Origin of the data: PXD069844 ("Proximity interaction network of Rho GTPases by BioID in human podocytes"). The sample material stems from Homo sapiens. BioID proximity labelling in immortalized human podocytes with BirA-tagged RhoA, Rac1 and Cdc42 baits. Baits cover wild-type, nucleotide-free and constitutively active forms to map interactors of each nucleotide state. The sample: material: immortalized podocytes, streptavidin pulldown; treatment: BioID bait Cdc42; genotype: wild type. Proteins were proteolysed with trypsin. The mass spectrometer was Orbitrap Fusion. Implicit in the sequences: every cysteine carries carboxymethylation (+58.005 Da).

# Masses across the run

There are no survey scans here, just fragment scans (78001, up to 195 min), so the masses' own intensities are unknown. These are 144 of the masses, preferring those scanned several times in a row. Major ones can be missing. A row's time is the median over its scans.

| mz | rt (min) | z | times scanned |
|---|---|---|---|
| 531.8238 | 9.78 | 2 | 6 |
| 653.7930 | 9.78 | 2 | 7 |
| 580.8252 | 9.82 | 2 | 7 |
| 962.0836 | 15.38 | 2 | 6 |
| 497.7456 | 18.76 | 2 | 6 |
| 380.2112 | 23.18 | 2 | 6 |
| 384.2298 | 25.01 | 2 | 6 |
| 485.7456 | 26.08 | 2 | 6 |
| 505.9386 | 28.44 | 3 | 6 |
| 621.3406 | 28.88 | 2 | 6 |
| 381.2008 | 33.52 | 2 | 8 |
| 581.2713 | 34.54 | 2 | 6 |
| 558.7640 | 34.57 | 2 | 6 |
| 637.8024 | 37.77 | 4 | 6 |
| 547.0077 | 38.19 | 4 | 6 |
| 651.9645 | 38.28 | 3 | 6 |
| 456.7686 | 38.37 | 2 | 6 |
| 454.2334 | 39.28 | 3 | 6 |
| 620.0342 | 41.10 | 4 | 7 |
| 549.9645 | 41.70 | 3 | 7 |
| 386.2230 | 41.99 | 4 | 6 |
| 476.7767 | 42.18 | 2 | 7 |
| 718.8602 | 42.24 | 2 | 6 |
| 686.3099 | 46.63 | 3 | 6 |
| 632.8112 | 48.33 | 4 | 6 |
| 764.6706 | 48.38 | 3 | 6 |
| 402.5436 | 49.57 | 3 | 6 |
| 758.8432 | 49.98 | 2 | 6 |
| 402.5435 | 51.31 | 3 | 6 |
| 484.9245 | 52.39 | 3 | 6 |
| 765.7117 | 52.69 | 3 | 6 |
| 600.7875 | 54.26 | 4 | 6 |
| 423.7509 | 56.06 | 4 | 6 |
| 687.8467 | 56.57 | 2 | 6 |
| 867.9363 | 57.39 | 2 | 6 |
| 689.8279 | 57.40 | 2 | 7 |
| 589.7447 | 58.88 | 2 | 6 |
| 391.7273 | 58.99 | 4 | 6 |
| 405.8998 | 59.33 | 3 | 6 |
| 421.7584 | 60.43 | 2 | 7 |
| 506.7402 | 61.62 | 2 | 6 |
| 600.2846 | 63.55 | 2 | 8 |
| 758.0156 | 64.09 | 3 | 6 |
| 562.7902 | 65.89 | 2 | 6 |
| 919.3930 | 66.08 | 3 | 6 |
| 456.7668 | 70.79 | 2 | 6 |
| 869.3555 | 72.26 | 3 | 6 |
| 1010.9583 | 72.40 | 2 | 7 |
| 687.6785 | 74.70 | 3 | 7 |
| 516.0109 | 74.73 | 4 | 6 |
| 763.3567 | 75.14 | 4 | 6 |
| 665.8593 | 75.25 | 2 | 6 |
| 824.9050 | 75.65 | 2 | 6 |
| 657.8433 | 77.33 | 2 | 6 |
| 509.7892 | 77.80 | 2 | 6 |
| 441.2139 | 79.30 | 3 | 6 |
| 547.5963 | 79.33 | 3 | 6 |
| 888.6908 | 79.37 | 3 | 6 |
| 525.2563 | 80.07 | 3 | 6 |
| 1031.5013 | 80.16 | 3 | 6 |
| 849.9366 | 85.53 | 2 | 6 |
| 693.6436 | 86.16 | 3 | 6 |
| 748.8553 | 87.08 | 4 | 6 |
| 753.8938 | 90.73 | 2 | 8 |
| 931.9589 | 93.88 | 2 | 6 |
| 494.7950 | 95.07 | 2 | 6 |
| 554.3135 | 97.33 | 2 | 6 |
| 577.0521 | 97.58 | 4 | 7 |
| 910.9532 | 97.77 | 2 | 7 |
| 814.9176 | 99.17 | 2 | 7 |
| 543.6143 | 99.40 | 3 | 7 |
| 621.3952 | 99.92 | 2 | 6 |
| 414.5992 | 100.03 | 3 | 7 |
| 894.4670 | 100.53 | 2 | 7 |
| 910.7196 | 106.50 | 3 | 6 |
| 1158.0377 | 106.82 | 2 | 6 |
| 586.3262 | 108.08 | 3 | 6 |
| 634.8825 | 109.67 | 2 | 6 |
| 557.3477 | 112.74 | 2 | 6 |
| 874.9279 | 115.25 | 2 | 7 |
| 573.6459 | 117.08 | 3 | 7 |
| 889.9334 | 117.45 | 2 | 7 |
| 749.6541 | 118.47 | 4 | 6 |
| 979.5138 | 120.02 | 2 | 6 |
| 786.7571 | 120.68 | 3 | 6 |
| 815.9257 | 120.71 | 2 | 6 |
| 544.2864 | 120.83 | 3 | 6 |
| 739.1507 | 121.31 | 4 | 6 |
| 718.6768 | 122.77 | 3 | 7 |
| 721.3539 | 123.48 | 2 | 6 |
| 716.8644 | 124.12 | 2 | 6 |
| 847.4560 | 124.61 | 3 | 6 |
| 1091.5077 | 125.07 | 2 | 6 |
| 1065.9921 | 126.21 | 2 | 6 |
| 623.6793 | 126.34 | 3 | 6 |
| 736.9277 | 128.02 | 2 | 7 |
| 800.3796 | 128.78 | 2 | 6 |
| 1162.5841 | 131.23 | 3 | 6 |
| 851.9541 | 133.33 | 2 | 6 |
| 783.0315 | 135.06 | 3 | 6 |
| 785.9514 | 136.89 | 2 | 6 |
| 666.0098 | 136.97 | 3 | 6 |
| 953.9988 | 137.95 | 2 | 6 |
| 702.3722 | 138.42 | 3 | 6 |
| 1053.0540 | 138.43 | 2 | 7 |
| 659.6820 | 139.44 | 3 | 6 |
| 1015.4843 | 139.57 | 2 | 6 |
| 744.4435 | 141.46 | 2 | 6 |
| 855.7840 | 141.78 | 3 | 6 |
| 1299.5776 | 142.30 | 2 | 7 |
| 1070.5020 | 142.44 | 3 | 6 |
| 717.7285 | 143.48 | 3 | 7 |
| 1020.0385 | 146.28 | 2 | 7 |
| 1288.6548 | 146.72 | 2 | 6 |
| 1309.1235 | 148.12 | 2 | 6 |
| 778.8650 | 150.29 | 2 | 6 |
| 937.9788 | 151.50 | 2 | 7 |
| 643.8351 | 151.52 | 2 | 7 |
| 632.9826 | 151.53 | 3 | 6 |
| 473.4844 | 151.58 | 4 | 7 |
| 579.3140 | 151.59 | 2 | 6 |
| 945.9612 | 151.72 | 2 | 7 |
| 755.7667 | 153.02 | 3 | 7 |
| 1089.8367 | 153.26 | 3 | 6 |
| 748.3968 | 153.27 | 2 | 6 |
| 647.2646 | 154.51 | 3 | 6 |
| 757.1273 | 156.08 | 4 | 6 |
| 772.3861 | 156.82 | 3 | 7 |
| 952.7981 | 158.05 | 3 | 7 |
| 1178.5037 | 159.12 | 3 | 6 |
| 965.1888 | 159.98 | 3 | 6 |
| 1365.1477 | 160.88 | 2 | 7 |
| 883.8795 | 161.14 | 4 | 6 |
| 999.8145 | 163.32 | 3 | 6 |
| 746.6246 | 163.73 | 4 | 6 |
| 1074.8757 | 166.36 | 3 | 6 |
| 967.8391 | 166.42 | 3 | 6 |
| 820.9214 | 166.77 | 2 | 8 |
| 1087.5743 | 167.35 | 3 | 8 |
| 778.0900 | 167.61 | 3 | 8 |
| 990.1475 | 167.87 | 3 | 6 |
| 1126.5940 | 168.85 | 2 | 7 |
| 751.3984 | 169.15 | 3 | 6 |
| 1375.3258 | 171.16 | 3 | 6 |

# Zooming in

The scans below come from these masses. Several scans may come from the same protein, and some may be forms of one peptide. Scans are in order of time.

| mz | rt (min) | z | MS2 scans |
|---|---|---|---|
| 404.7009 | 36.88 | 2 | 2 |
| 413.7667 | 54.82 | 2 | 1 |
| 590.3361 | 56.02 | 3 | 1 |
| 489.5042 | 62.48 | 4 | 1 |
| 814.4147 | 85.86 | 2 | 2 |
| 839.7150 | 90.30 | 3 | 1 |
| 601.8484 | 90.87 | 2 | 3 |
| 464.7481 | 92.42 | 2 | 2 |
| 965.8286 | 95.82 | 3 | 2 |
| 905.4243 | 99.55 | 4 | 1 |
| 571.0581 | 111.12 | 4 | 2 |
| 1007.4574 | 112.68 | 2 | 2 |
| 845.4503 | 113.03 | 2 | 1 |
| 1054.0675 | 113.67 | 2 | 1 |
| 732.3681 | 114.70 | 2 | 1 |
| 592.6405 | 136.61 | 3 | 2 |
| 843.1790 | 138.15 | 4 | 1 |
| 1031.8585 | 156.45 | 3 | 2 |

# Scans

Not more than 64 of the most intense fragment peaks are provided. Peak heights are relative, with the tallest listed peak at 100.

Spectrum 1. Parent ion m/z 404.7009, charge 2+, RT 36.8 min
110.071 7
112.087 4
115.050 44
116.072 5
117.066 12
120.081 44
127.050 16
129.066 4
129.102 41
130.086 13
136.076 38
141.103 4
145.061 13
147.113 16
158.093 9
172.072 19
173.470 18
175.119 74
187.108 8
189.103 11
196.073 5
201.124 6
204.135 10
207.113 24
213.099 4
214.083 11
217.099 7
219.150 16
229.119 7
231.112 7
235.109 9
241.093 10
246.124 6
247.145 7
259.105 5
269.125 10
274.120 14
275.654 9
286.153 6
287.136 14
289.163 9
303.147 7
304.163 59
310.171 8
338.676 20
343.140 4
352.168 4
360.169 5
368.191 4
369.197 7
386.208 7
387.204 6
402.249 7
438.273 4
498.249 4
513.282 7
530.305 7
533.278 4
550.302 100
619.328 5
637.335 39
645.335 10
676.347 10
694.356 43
Peaks accounted for: 175.12 y1, 304.16 y2, 550.30 y4, 275.65 y4²⁺, 637.34 y5, 694.36 y6, 115.05 b2, 172.07 b3, 259.11 b4, 158.09 y1-NH3, 286.15 y2-H2O, 287.14 y2-NH3, 386.21 y3-NH3, 533.28 y4-NH3, 619.33 y5-H2O, 676.35 y6-H2O, 338.68 y6-H2O²⁺, 241.09 b4-H2O, 231.11 a4, 117.07 int(GS-CO), 127.05 int(GS-H2O), 145.06 int(GS), 201.12 int(VE-CO), 207.11 int(SF-CO), 217.10 int(SF-H2O), 219.15 int(FV-CO), 229.12 int(VE), 235.11 int(SF), 247.15 int(FV), 112.09 R-NH3 immonium, 120.08 F immonium
Proposed sequence: GGGSFVER
Reliability: 98%
From: SH3KBP1-binding protein 1 (SHKBP1, Q8TBC3)

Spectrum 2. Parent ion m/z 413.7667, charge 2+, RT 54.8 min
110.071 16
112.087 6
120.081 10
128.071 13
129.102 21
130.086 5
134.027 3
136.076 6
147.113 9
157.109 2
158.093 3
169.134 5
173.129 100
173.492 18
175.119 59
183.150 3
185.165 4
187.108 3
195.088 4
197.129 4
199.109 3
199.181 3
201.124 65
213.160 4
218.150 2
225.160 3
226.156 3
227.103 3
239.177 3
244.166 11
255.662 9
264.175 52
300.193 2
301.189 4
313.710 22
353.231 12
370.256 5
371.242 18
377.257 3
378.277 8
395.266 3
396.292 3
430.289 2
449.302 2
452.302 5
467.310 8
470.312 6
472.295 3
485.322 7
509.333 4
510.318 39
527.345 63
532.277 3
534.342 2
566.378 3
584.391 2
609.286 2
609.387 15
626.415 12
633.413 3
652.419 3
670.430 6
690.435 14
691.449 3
Peaks accounted for: nothing assigned
Proposed sequence: unknown

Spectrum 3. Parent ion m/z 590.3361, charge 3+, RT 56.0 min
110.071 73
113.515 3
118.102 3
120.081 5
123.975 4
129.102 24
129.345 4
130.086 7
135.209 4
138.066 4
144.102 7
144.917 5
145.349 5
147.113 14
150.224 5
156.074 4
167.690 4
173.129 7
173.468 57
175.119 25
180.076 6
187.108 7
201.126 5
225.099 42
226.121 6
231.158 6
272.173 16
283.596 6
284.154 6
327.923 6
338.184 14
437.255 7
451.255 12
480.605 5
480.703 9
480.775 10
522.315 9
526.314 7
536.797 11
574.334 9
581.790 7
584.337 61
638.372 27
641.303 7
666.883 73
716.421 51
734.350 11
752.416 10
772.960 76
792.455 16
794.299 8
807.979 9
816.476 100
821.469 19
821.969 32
Peaks accounted for: 175.12 y1, 638.37 y12²⁺, 666.88 y13²⁺, 716.42 y14²⁺, 772.96 y15²⁺, 816.48 y16²⁺, 225.10 b2, 338.18 b3, 437.26 b4, 480.78 b9²⁺, 792.46 y8-NH3, 584.34 precursor-H2O³⁺, 173.13 int(SL-CO), 201.13 int(SL), 226.12 int(PQ), 110.07 H immonium
Proposed sequence: HSLVGPQQLGGRPAPVR
Reliability: 90%
From: SH3KBP1-binding protein 1 (SHKBP1, Q8TBC3)

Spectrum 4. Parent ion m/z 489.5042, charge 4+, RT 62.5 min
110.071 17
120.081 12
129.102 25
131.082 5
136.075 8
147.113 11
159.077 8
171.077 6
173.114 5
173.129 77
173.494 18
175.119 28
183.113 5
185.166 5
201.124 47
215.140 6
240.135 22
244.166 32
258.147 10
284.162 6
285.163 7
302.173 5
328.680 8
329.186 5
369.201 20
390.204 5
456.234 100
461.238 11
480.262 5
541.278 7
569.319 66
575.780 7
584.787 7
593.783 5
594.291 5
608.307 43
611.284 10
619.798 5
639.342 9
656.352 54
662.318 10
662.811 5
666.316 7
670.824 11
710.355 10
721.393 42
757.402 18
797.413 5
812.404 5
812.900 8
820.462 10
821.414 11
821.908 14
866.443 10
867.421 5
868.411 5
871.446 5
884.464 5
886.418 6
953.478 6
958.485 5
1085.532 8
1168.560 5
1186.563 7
Peaks accounted for: 175.12 y1, 369.20 y3, 456.23 y4, 569.32 y5, 285.16 y5²⁺, 656.35 y6, 328.68 y6²⁺, 757.40 y7, 871.45 y8, 958.49 y9, 670.82 y13²⁺, 821.41 y16²⁺, 461.24 y18⁴⁺, 201.12 b2, 1186.56 y12-NH3, 593.78 y12-NH3²⁺, 662.32 y13-NH3²⁺, 812.40 y16-H2O²⁺, 812.90 y16-NH3²⁺, 183.11 b2-H2O, 173.13 a2, 131.08 int(SA-CO), 159.08 int(SA), 215.14 int(LT), 240.14 int(LSG-H2O), 258.15 int(LSG), 284.16 int(SLT-H2O), 302.17 int(SLT), 110.07 H immonium, 821.91 y16²⁺ M+1
Proposed sequence: ISLTSLHSASSNTSLSGHR
Reliability: 99%
From: SH3KBP1-binding protein 1 (SHKBP1, Q8TBC3)

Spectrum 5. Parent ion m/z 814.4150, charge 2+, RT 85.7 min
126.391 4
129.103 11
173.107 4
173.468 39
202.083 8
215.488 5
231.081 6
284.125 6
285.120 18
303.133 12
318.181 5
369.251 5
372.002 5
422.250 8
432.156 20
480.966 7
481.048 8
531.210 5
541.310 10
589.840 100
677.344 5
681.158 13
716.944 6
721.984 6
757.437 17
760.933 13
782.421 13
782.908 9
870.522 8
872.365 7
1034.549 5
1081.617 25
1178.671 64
Peaks accounted for: 757.44 y8, 870.52 y9, 1081.62 y11, 541.31 y11²⁺, 1178.67 y12, 589.84 y12²⁺, 202.08 b2, 303.13 b3, 285.12 b3-H2O, 432.16 b4-H2O, 782.42 precursor-CH4SO²⁺
Proposed sequence: SNTM(ox)PPNLGNAGLLGR
Reliability: 90%
From: SH3KBP1-binding protein 1 (SHKBP1, Q8TBC3)

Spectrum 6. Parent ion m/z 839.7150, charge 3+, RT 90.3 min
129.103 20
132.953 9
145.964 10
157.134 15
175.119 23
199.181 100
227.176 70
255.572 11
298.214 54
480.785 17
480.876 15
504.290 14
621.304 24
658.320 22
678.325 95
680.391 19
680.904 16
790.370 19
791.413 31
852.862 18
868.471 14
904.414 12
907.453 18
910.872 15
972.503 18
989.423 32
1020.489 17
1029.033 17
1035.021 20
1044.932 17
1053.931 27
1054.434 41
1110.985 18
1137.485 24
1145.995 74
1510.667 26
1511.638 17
Peaks accounted for: 175.12 y1, 621.30 y5, 678.33 y6, 791.41 y7, 1020.49 y9, 852.86 y17²⁺, 989.42 y20²⁺, 1053.93 y21²⁺, 1146.00 y23²⁺, 227.18 b2, 298.21 b3, 1044.93 y21-H2O²⁺, 1137.49 y23-NH3²⁺, 199.18 a2, 1054.43 y21²⁺ M+1
Proposed sequence: ILALESADGHGGCSAGNDIGPYGER
Reliability: 90%
From: SH3KBP1-binding protein 1 (SHKBP1, Q8TBC3)

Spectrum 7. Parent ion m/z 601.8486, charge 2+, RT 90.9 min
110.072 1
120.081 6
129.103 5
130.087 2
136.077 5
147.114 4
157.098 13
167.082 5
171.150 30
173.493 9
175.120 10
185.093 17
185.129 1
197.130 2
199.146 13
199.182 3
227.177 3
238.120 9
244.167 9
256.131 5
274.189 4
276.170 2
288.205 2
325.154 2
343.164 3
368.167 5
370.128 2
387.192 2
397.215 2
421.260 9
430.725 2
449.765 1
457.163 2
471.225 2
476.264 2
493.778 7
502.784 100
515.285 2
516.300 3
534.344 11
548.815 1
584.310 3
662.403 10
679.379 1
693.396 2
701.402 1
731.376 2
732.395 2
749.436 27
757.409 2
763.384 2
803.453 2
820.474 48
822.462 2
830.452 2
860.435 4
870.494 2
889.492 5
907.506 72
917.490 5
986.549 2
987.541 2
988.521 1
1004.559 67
Peaks accounted for: 175.12 y1, 274.19 y2, 421.26 y3, 534.34 y4, 662.40 y5, 749.44 y6, 820.47 y7, 907.51 y8, 1004.56 y9, 502.78 y9²⁺, 199.15 b2, 803.45 y7-NH3, 889.49 y8-H2O, 986.55 y9-H2O, 987.54 y9-NH3, 493.78 y9-H2O²⁺, 171.15 a2, 157.10 int(PS-CO), 167.08 int(PS-H2O), 185.09 int(PS), 197.13 int(VP), 238.12 int(PSA-H2O), 256.13 int(PSA), 343.16 int(PSAS), 471.23 int(PSASQ), 584.31 int(PSASQL), 120.08 F immonium
Proposed sequence: VVPSASQLFVR
Reliability: 99%
From: SH3KBP1-binding protein 1 (SHKBP1, Q8TBC3)

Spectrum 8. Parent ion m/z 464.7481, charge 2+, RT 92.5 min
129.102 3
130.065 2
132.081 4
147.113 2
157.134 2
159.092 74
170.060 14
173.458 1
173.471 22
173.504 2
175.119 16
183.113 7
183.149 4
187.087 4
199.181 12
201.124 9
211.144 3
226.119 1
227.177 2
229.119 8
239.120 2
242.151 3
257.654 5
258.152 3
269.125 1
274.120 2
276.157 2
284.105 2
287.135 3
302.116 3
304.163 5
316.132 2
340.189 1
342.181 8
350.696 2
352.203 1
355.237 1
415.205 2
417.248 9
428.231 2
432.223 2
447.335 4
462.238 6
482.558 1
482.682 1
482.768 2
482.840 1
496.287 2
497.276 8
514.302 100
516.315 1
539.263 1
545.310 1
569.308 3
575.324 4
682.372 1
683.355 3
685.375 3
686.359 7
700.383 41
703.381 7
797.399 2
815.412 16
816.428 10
Peaks accounted for: 175.12 y1, 304.16 y2, 417.25 y3, 514.30 y4, 257.65 y4²⁺, 700.38 y5, 350.70 y5²⁺, 815.41 y6, 229.12 b2, 415.21 b3, 287.14 y2-NH3, 496.29 y4-H2O, 497.28 y4-NH3, 682.37 y5-H2O, 683.36 y5-NH3, 342.18 y5-NH3²⁺, 797.40 y6-H2O, 201.12 a2, 183.15 int(PI-CO), 211.14 int(PI), 274.12 int(DW-CO), 302.12 int(DW), 340.19 int(PIE), 159.09 W immonium
Proposed sequence: LDWPIER
Reliability: 99%
From: SH3KBP1-binding protein 1 (SHKBP1, Q8TBC3)

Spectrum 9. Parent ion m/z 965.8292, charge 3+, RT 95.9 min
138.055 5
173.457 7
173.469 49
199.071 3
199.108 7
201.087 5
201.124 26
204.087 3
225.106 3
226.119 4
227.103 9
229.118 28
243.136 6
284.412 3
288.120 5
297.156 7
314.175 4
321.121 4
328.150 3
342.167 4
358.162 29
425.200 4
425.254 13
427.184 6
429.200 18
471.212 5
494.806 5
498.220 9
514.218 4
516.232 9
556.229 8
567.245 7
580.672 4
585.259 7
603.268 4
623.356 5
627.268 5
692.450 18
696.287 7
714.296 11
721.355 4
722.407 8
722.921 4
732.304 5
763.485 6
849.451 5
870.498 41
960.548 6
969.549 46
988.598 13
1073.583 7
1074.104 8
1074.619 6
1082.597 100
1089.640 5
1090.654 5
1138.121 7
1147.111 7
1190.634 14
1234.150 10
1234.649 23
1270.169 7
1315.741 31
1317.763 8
Peaks accounted for: 692.45 y6, 763.49 y7, 988.60 y9, 494.81 y9²⁺, 1089.64 y10, 1315.74 y12, 870.50 y17²⁺, 969.55 y19²⁺, 1082.60 y21²⁺, 1147.11 y22²⁺, 1190.63 y23²⁺, 1234.15 y24²⁺, 229.12 b2, 358.16 b3, 429.20 b4, 516.23 b5, 603.27 b6, 732.30 b7, 960.55 y19-H2O²⁺, 1073.58 y21-H2O²⁺, 1138.12 y22-H2O²⁺, 498.22 b5-H2O, 585.26 b6-H2O, 714.30 b7-H2O, 201.12 a2, 199.11 int(PT), 201.09 int(EA), 226.12 int(PQ), 227.10 int(EP), 243.14 int(LE), 288.12 int(EAS), 297.16 int(PQA), 314.18 int(LEA), 328.15 int(EPT), 425.25 int(PGAAK), 1234.65 y24²⁺ M+1
Proposed sequence: DLEASSEPEPTPGAAKPETPQAPPLLPR
Reliability: 99%
From: Synaptojanin-2 (SYNJ2, O15056)

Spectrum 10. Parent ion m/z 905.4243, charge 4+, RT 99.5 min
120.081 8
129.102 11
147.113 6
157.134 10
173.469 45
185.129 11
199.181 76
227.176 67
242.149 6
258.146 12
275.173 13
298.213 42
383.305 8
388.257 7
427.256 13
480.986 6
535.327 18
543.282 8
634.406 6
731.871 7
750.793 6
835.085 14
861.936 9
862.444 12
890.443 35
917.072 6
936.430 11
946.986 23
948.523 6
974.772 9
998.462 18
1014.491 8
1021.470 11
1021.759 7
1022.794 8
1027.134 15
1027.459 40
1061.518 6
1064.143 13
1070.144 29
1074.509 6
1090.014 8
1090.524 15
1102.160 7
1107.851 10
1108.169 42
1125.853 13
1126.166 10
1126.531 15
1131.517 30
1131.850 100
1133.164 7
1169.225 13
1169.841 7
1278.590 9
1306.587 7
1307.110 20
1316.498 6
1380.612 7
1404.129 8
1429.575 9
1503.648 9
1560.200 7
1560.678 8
Peaks accounted for: 147.11 y1, 275.17 y2, 388.26 y3, 535.33 y4, 731.87 y12²⁺, 861.94 y14²⁺, 890.44 y15²⁺, 946.99 y16²⁺, 1061.52 y18²⁺, 1090.01 y19²⁺, 1306.59 y24²⁺, 917.07 y25³⁺, 1027.13 y29³⁺, 1070.14 y30³⁺, 1131.52 y32³⁺, 1169.23 y33³⁺, 227.18 b2, 298.21 b3, 129.10 y1-H2O, 258.15 y2-NH3, 199.18 a2, 157.13 int(LA-CO), 185.13 int(LA), 242.15 int(IQ), 427.26 int(LALE), 120.08 F immonium, 862.44 y14²⁺ M+1, 1027.46 y29³⁺ M+1, 1090.52 y19²⁺ M+1, 1131.85 y32³⁺ M+1
Proposed sequence: ILALESADGHGGCSAGNDIGPYGERDDQQVFIQK
Reliability: 99%
From: SH3KBP1-binding protein 1 (SHKBP1, Q8TBC3)

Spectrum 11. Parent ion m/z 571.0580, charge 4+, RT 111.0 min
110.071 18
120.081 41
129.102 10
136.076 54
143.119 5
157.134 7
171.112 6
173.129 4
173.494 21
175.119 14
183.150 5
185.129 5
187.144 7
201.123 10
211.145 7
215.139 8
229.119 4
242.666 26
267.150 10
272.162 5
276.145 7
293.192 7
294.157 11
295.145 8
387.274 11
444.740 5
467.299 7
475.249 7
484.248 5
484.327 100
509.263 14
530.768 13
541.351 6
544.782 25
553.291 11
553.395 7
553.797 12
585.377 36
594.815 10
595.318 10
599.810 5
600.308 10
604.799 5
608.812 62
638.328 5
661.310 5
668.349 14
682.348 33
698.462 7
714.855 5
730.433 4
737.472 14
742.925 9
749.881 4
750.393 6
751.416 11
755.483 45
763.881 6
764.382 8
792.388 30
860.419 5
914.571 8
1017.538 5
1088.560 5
Peaks accounted for: 175.12 y1, 387.27 y3, 484.33 y4, 242.67 y4²⁺, 585.38 y5, 293.19 y5²⁺, 698.46 y6, 755.48 y7, 294.16 b3, 638.33 b7, 751.42 b8, 444.74 b9²⁺, 509.26 b10²⁺, 1088.56 b11, 544.78 b11²⁺, 608.81 b12²⁺, 682.35 b13²⁺, 763.88 b14²⁺, 792.39 b15²⁺, 467.30 y4-NH3, 737.47 y7-H2O, 276.15 b3-H2O, 599.81 b12-H2O²⁺, 129.10 a2, 143.12 int(GL-CO), 171.11 int(GL), 173.13 int(SL-CO), 183.15 int(PL-CO), 187.14 int(LT-CO), 201.12 int(SL), 211.15 int(PL), 215.14 int(LT), 272.16 int(GLT), 110.07 H immonium, 120.08 F immonium, 136.08 Y immonium, 764.38 b14²⁺ M+1
Proposed sequence: GVHGSSLLHEAQFYGLTPLVR
Reliability: 99%
From: SH3KBP1-binding protein 1 (SHKBP1, Q8TBC3)

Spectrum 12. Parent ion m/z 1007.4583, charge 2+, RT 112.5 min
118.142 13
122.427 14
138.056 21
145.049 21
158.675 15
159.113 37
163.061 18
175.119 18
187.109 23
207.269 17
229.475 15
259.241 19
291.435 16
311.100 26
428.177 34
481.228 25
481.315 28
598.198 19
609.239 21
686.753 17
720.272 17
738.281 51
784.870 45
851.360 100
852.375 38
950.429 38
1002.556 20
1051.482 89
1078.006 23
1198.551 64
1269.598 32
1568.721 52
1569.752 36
Peaks accounted for: 175.12 y1, 609.24 y5, 738.28 y6, 851.36 y7, 950.43 y8, 1051.48 y9, 1198.55 y10, 1269.60 y11, 1568.72 y14, 784.87 y14²⁺, 187.11 b2, 720.27 y6-H2O, 428.18 b5-H2O, 159.11 a2
Proposed sequence: SVDGSPTTAFTVLECEGSR
Reliability: 99%
From: SH3KBP1-binding protein 1 (SHKBP1, Q8TBC3)

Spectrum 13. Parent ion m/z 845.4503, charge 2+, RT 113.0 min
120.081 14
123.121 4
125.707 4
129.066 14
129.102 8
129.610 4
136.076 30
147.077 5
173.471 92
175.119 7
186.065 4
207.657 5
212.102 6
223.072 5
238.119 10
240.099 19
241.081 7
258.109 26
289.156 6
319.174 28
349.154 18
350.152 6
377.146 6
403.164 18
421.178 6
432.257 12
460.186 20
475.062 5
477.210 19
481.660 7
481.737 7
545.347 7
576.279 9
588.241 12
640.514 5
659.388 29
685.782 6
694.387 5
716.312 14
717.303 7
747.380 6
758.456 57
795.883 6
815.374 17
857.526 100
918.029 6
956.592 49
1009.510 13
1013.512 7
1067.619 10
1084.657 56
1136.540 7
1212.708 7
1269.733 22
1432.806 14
Peaks accounted for: 175.12 y1, 319.17 y3, 432.26 y4, 545.35 y5, 659.39 y6, 758.46 y7, 857.53 y8, 956.59 y9, 1084.66 y10, 1212.71 y11, 1269.73 y12, 1432.81 y13, 258.11 b2, 421.18 b3, 1067.62 y10-NH3, 240.10 b2-H2O, 241.08 b2-NH3, 403.16 b3-H2O, 460.19 b4-H2O, 588.24 b5-H2O, 716.31 b6-H2O, 815.37 b7-H2O, 1013.51 b9-H2O, 349.15 int(QYG), 477.21 int(QYGQ), 136.08 Y immonium
Proposed sequence: EQYGQQVVVNLLGSR
Reliability: 99%
From: Synaptojanin-2 (SYNJ2, O15056)

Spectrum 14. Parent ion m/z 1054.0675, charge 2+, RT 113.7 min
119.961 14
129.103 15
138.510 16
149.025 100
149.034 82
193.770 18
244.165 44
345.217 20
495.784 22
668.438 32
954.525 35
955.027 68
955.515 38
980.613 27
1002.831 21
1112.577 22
Peaks accounted for: 244.17 y2, 345.22 y3, 668.44 y6, 980.61 y9, 954.53 y18²⁺, 129.10 y1-H2O, 955.03 y18²⁺ M+1
Proposed sequence: AQPGVSETEEVALQPLLTPK
Reliability: 90%
From: Palmitoyltransferase ZDHHC5 (ZDHHC5, Q9C0B5)

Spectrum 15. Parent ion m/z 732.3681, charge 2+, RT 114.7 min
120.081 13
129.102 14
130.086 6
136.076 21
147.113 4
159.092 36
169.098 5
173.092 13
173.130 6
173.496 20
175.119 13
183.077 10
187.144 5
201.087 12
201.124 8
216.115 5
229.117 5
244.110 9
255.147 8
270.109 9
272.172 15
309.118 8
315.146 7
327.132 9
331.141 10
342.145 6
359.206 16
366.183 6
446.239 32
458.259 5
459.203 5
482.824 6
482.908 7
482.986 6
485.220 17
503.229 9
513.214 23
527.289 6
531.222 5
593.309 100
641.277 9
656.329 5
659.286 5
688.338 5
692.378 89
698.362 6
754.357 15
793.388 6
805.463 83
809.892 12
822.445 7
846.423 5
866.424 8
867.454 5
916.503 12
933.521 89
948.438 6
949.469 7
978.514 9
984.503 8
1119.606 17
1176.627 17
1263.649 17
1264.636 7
Peaks accounted for: 175.12 y1, 272.17 y2, 359.21 y3, 446.24 y4, 593.31 y5, 692.38 y6, 805.46 y7, 933.52 y8, 1119.61 y9, 1176.63 y10, 1263.65 y11, 201.09 b2, 531.22 b5, 659.29 b6, 255.15 y2-NH3, 916.50 y8-NH3, 458.26 y8-H2O²⁺, 183.08 b2-H2O, 270.11 b3-H2O, 327.13 b4-H2O, 513.21 b5-H2O, 641.28 b6-H2O, 754.36 b7-H2O, 173.09 a2, 503.23 a5, 216.12 int(GW-CO), 244.11 int(GW), 315.15 int(WQ), 331.14 int(SGW), 459.20 int(SGWQ), 120.08 F immonium, 159.09 W immonium
Proposed sequence: EASGWQLVFSSPR
Reliability: 99%
From: SH3KBP1-binding protein 1 (SHKBP1, Q8TBC3)

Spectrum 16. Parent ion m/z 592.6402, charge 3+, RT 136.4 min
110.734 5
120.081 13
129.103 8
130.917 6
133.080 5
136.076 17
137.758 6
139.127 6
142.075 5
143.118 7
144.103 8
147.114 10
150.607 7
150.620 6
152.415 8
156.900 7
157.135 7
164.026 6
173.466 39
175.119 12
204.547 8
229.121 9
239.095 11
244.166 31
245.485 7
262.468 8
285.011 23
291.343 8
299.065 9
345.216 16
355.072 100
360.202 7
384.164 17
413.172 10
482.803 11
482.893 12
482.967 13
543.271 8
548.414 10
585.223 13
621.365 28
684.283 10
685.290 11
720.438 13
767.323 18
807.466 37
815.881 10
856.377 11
Peaks accounted for: 147.11 y1, 244.17 y2, 345.22 y3, 621.37 y5, 720.44 y6, 807.47 y7, 413.17 b4, 585.22 b6, 684.28 b7, 856.38 b9, 129.10 y1-H2O, 767.32 b8-H2O, 136.08 Y immonium
Proposed sequence: DPAEDGVTALSVYLTPK
Reliability: 99%
From: SH3KBP1-binding protein 1 (SHKBP1, Q8TBC3)

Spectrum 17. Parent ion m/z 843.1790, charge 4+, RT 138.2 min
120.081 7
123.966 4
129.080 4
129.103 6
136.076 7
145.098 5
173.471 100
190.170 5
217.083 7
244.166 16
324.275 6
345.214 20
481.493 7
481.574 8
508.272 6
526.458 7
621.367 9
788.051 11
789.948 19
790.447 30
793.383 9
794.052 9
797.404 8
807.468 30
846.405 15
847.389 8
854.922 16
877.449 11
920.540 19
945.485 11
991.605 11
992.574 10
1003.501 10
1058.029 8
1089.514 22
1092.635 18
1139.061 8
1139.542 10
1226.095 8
Peaks accounted for: 244.17 y2, 345.21 y3, 621.37 y5, 807.47 y7, 920.54 y8, 991.61 y9, 1092.64 y10, 846.41 b7, 945.49 b8, 797.40 b13²⁺, 854.92 b14²⁺, 1003.50 b17²⁺, 1089.51 b19²⁺, 1139.06 b20²⁺, 793.38 b21³⁺, 129.10 y1-H2O, 790.45 y7-NH3, 217.08 int(SE), 136.08 Y immonium
Proposed sequence: M(ox)KDNDLLVSELYRDPAEDGVTALSVYLTPK at M+1
Reliability: 90%
From: SH3KBP1-binding protein 1 (SHKBP1, Q8TBC3)

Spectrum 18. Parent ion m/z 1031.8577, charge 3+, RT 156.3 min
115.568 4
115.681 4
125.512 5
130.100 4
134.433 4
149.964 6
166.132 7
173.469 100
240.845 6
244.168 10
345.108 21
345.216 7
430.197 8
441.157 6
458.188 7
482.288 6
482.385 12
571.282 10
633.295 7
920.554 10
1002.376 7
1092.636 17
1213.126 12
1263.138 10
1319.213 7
Peaks accounted for: 244.17 y2, 345.22 y3, 920.55 y8, 1092.64 y10, 345.11 b3, 458.19 b4, 571.28 b5, 430.20 a4
Proposed sequence: DNDLLVSELYRDPAEDGVTALSVYLTPK
Reliability: 90%
From: SH3KBP1-binding protein 1 (SHKBP1, Q8TBC3)

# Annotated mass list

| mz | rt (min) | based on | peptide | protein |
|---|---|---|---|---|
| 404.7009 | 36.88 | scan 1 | GGGSFVER | SHKBP1 |
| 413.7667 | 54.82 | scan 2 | unknown | - |
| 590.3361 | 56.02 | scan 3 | HSLVGPQQLGGRPAPVR | SHKBP1 |
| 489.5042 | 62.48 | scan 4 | ISLTSLHSASSNTSLSGHR | SHKBP1 |
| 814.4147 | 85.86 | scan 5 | SNTM(ox)PPNLGNAGLLGR | SHKBP1 |
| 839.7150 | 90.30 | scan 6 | ILALESADGHGGCSAGNDIGPYGER | SHKBP1 |
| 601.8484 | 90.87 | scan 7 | VVPSASQLFVR | SHKBP1 |
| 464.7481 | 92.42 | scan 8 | LDWPIER | SHKBP1 |
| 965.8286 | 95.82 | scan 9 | DLEASSEPEPTPGAAKPETPQAPPLLPR | SYNJ2 |
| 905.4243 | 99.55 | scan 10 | ILALESADGHGGCSAGNDIGPYGERDDQQVFIQK | SHKBP1 |
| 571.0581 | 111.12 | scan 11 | GVHGSSLLHEAQFYGLTPLVR | SHKBP1 |
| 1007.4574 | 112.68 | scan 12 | SVDGSPTTAFTVLECEGSR | SHKBP1 |
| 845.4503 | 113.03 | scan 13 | EQYGQQVVVNLLGSR | SYNJ2 |
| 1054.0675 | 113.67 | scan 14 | AQPGVSETEEVALQPLLTPK | ZDHHC5 |
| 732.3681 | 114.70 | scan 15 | EASGWQLVFSSPR | SHKBP1 |
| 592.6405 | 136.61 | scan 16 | DPAEDGVTALSVYLTPK | SHKBP1 |
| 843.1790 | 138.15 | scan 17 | M(ox)KDNDLLVSELYRDPAEDGVTALSVYLTPK at M+1 | SHKBP1 |
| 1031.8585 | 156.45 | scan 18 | DNDLLVSELYRDPAEDGVTALSVYLTPK | SHKBP1 |

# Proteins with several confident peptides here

- Scans 1, 3, 4, 5, 6, 7, 8, 10, 11, 12, 15, 16, 17 and 18: 14 peptides of SH3KBP1-binding protein 1 (SHKBP1, Q8TBC3). These scans cover residues 88-108, 143-159, 161-176, 221-240, 358-387, 479-523, 536-554, 627-645 and 659-666 of its 707 residues.
- Scans 9 and 13: 2 peptides of Synaptojanin-2 (SYNJ2, O15056). These scans cover residues 293-307 and 1202-1229 of its 1496 residues.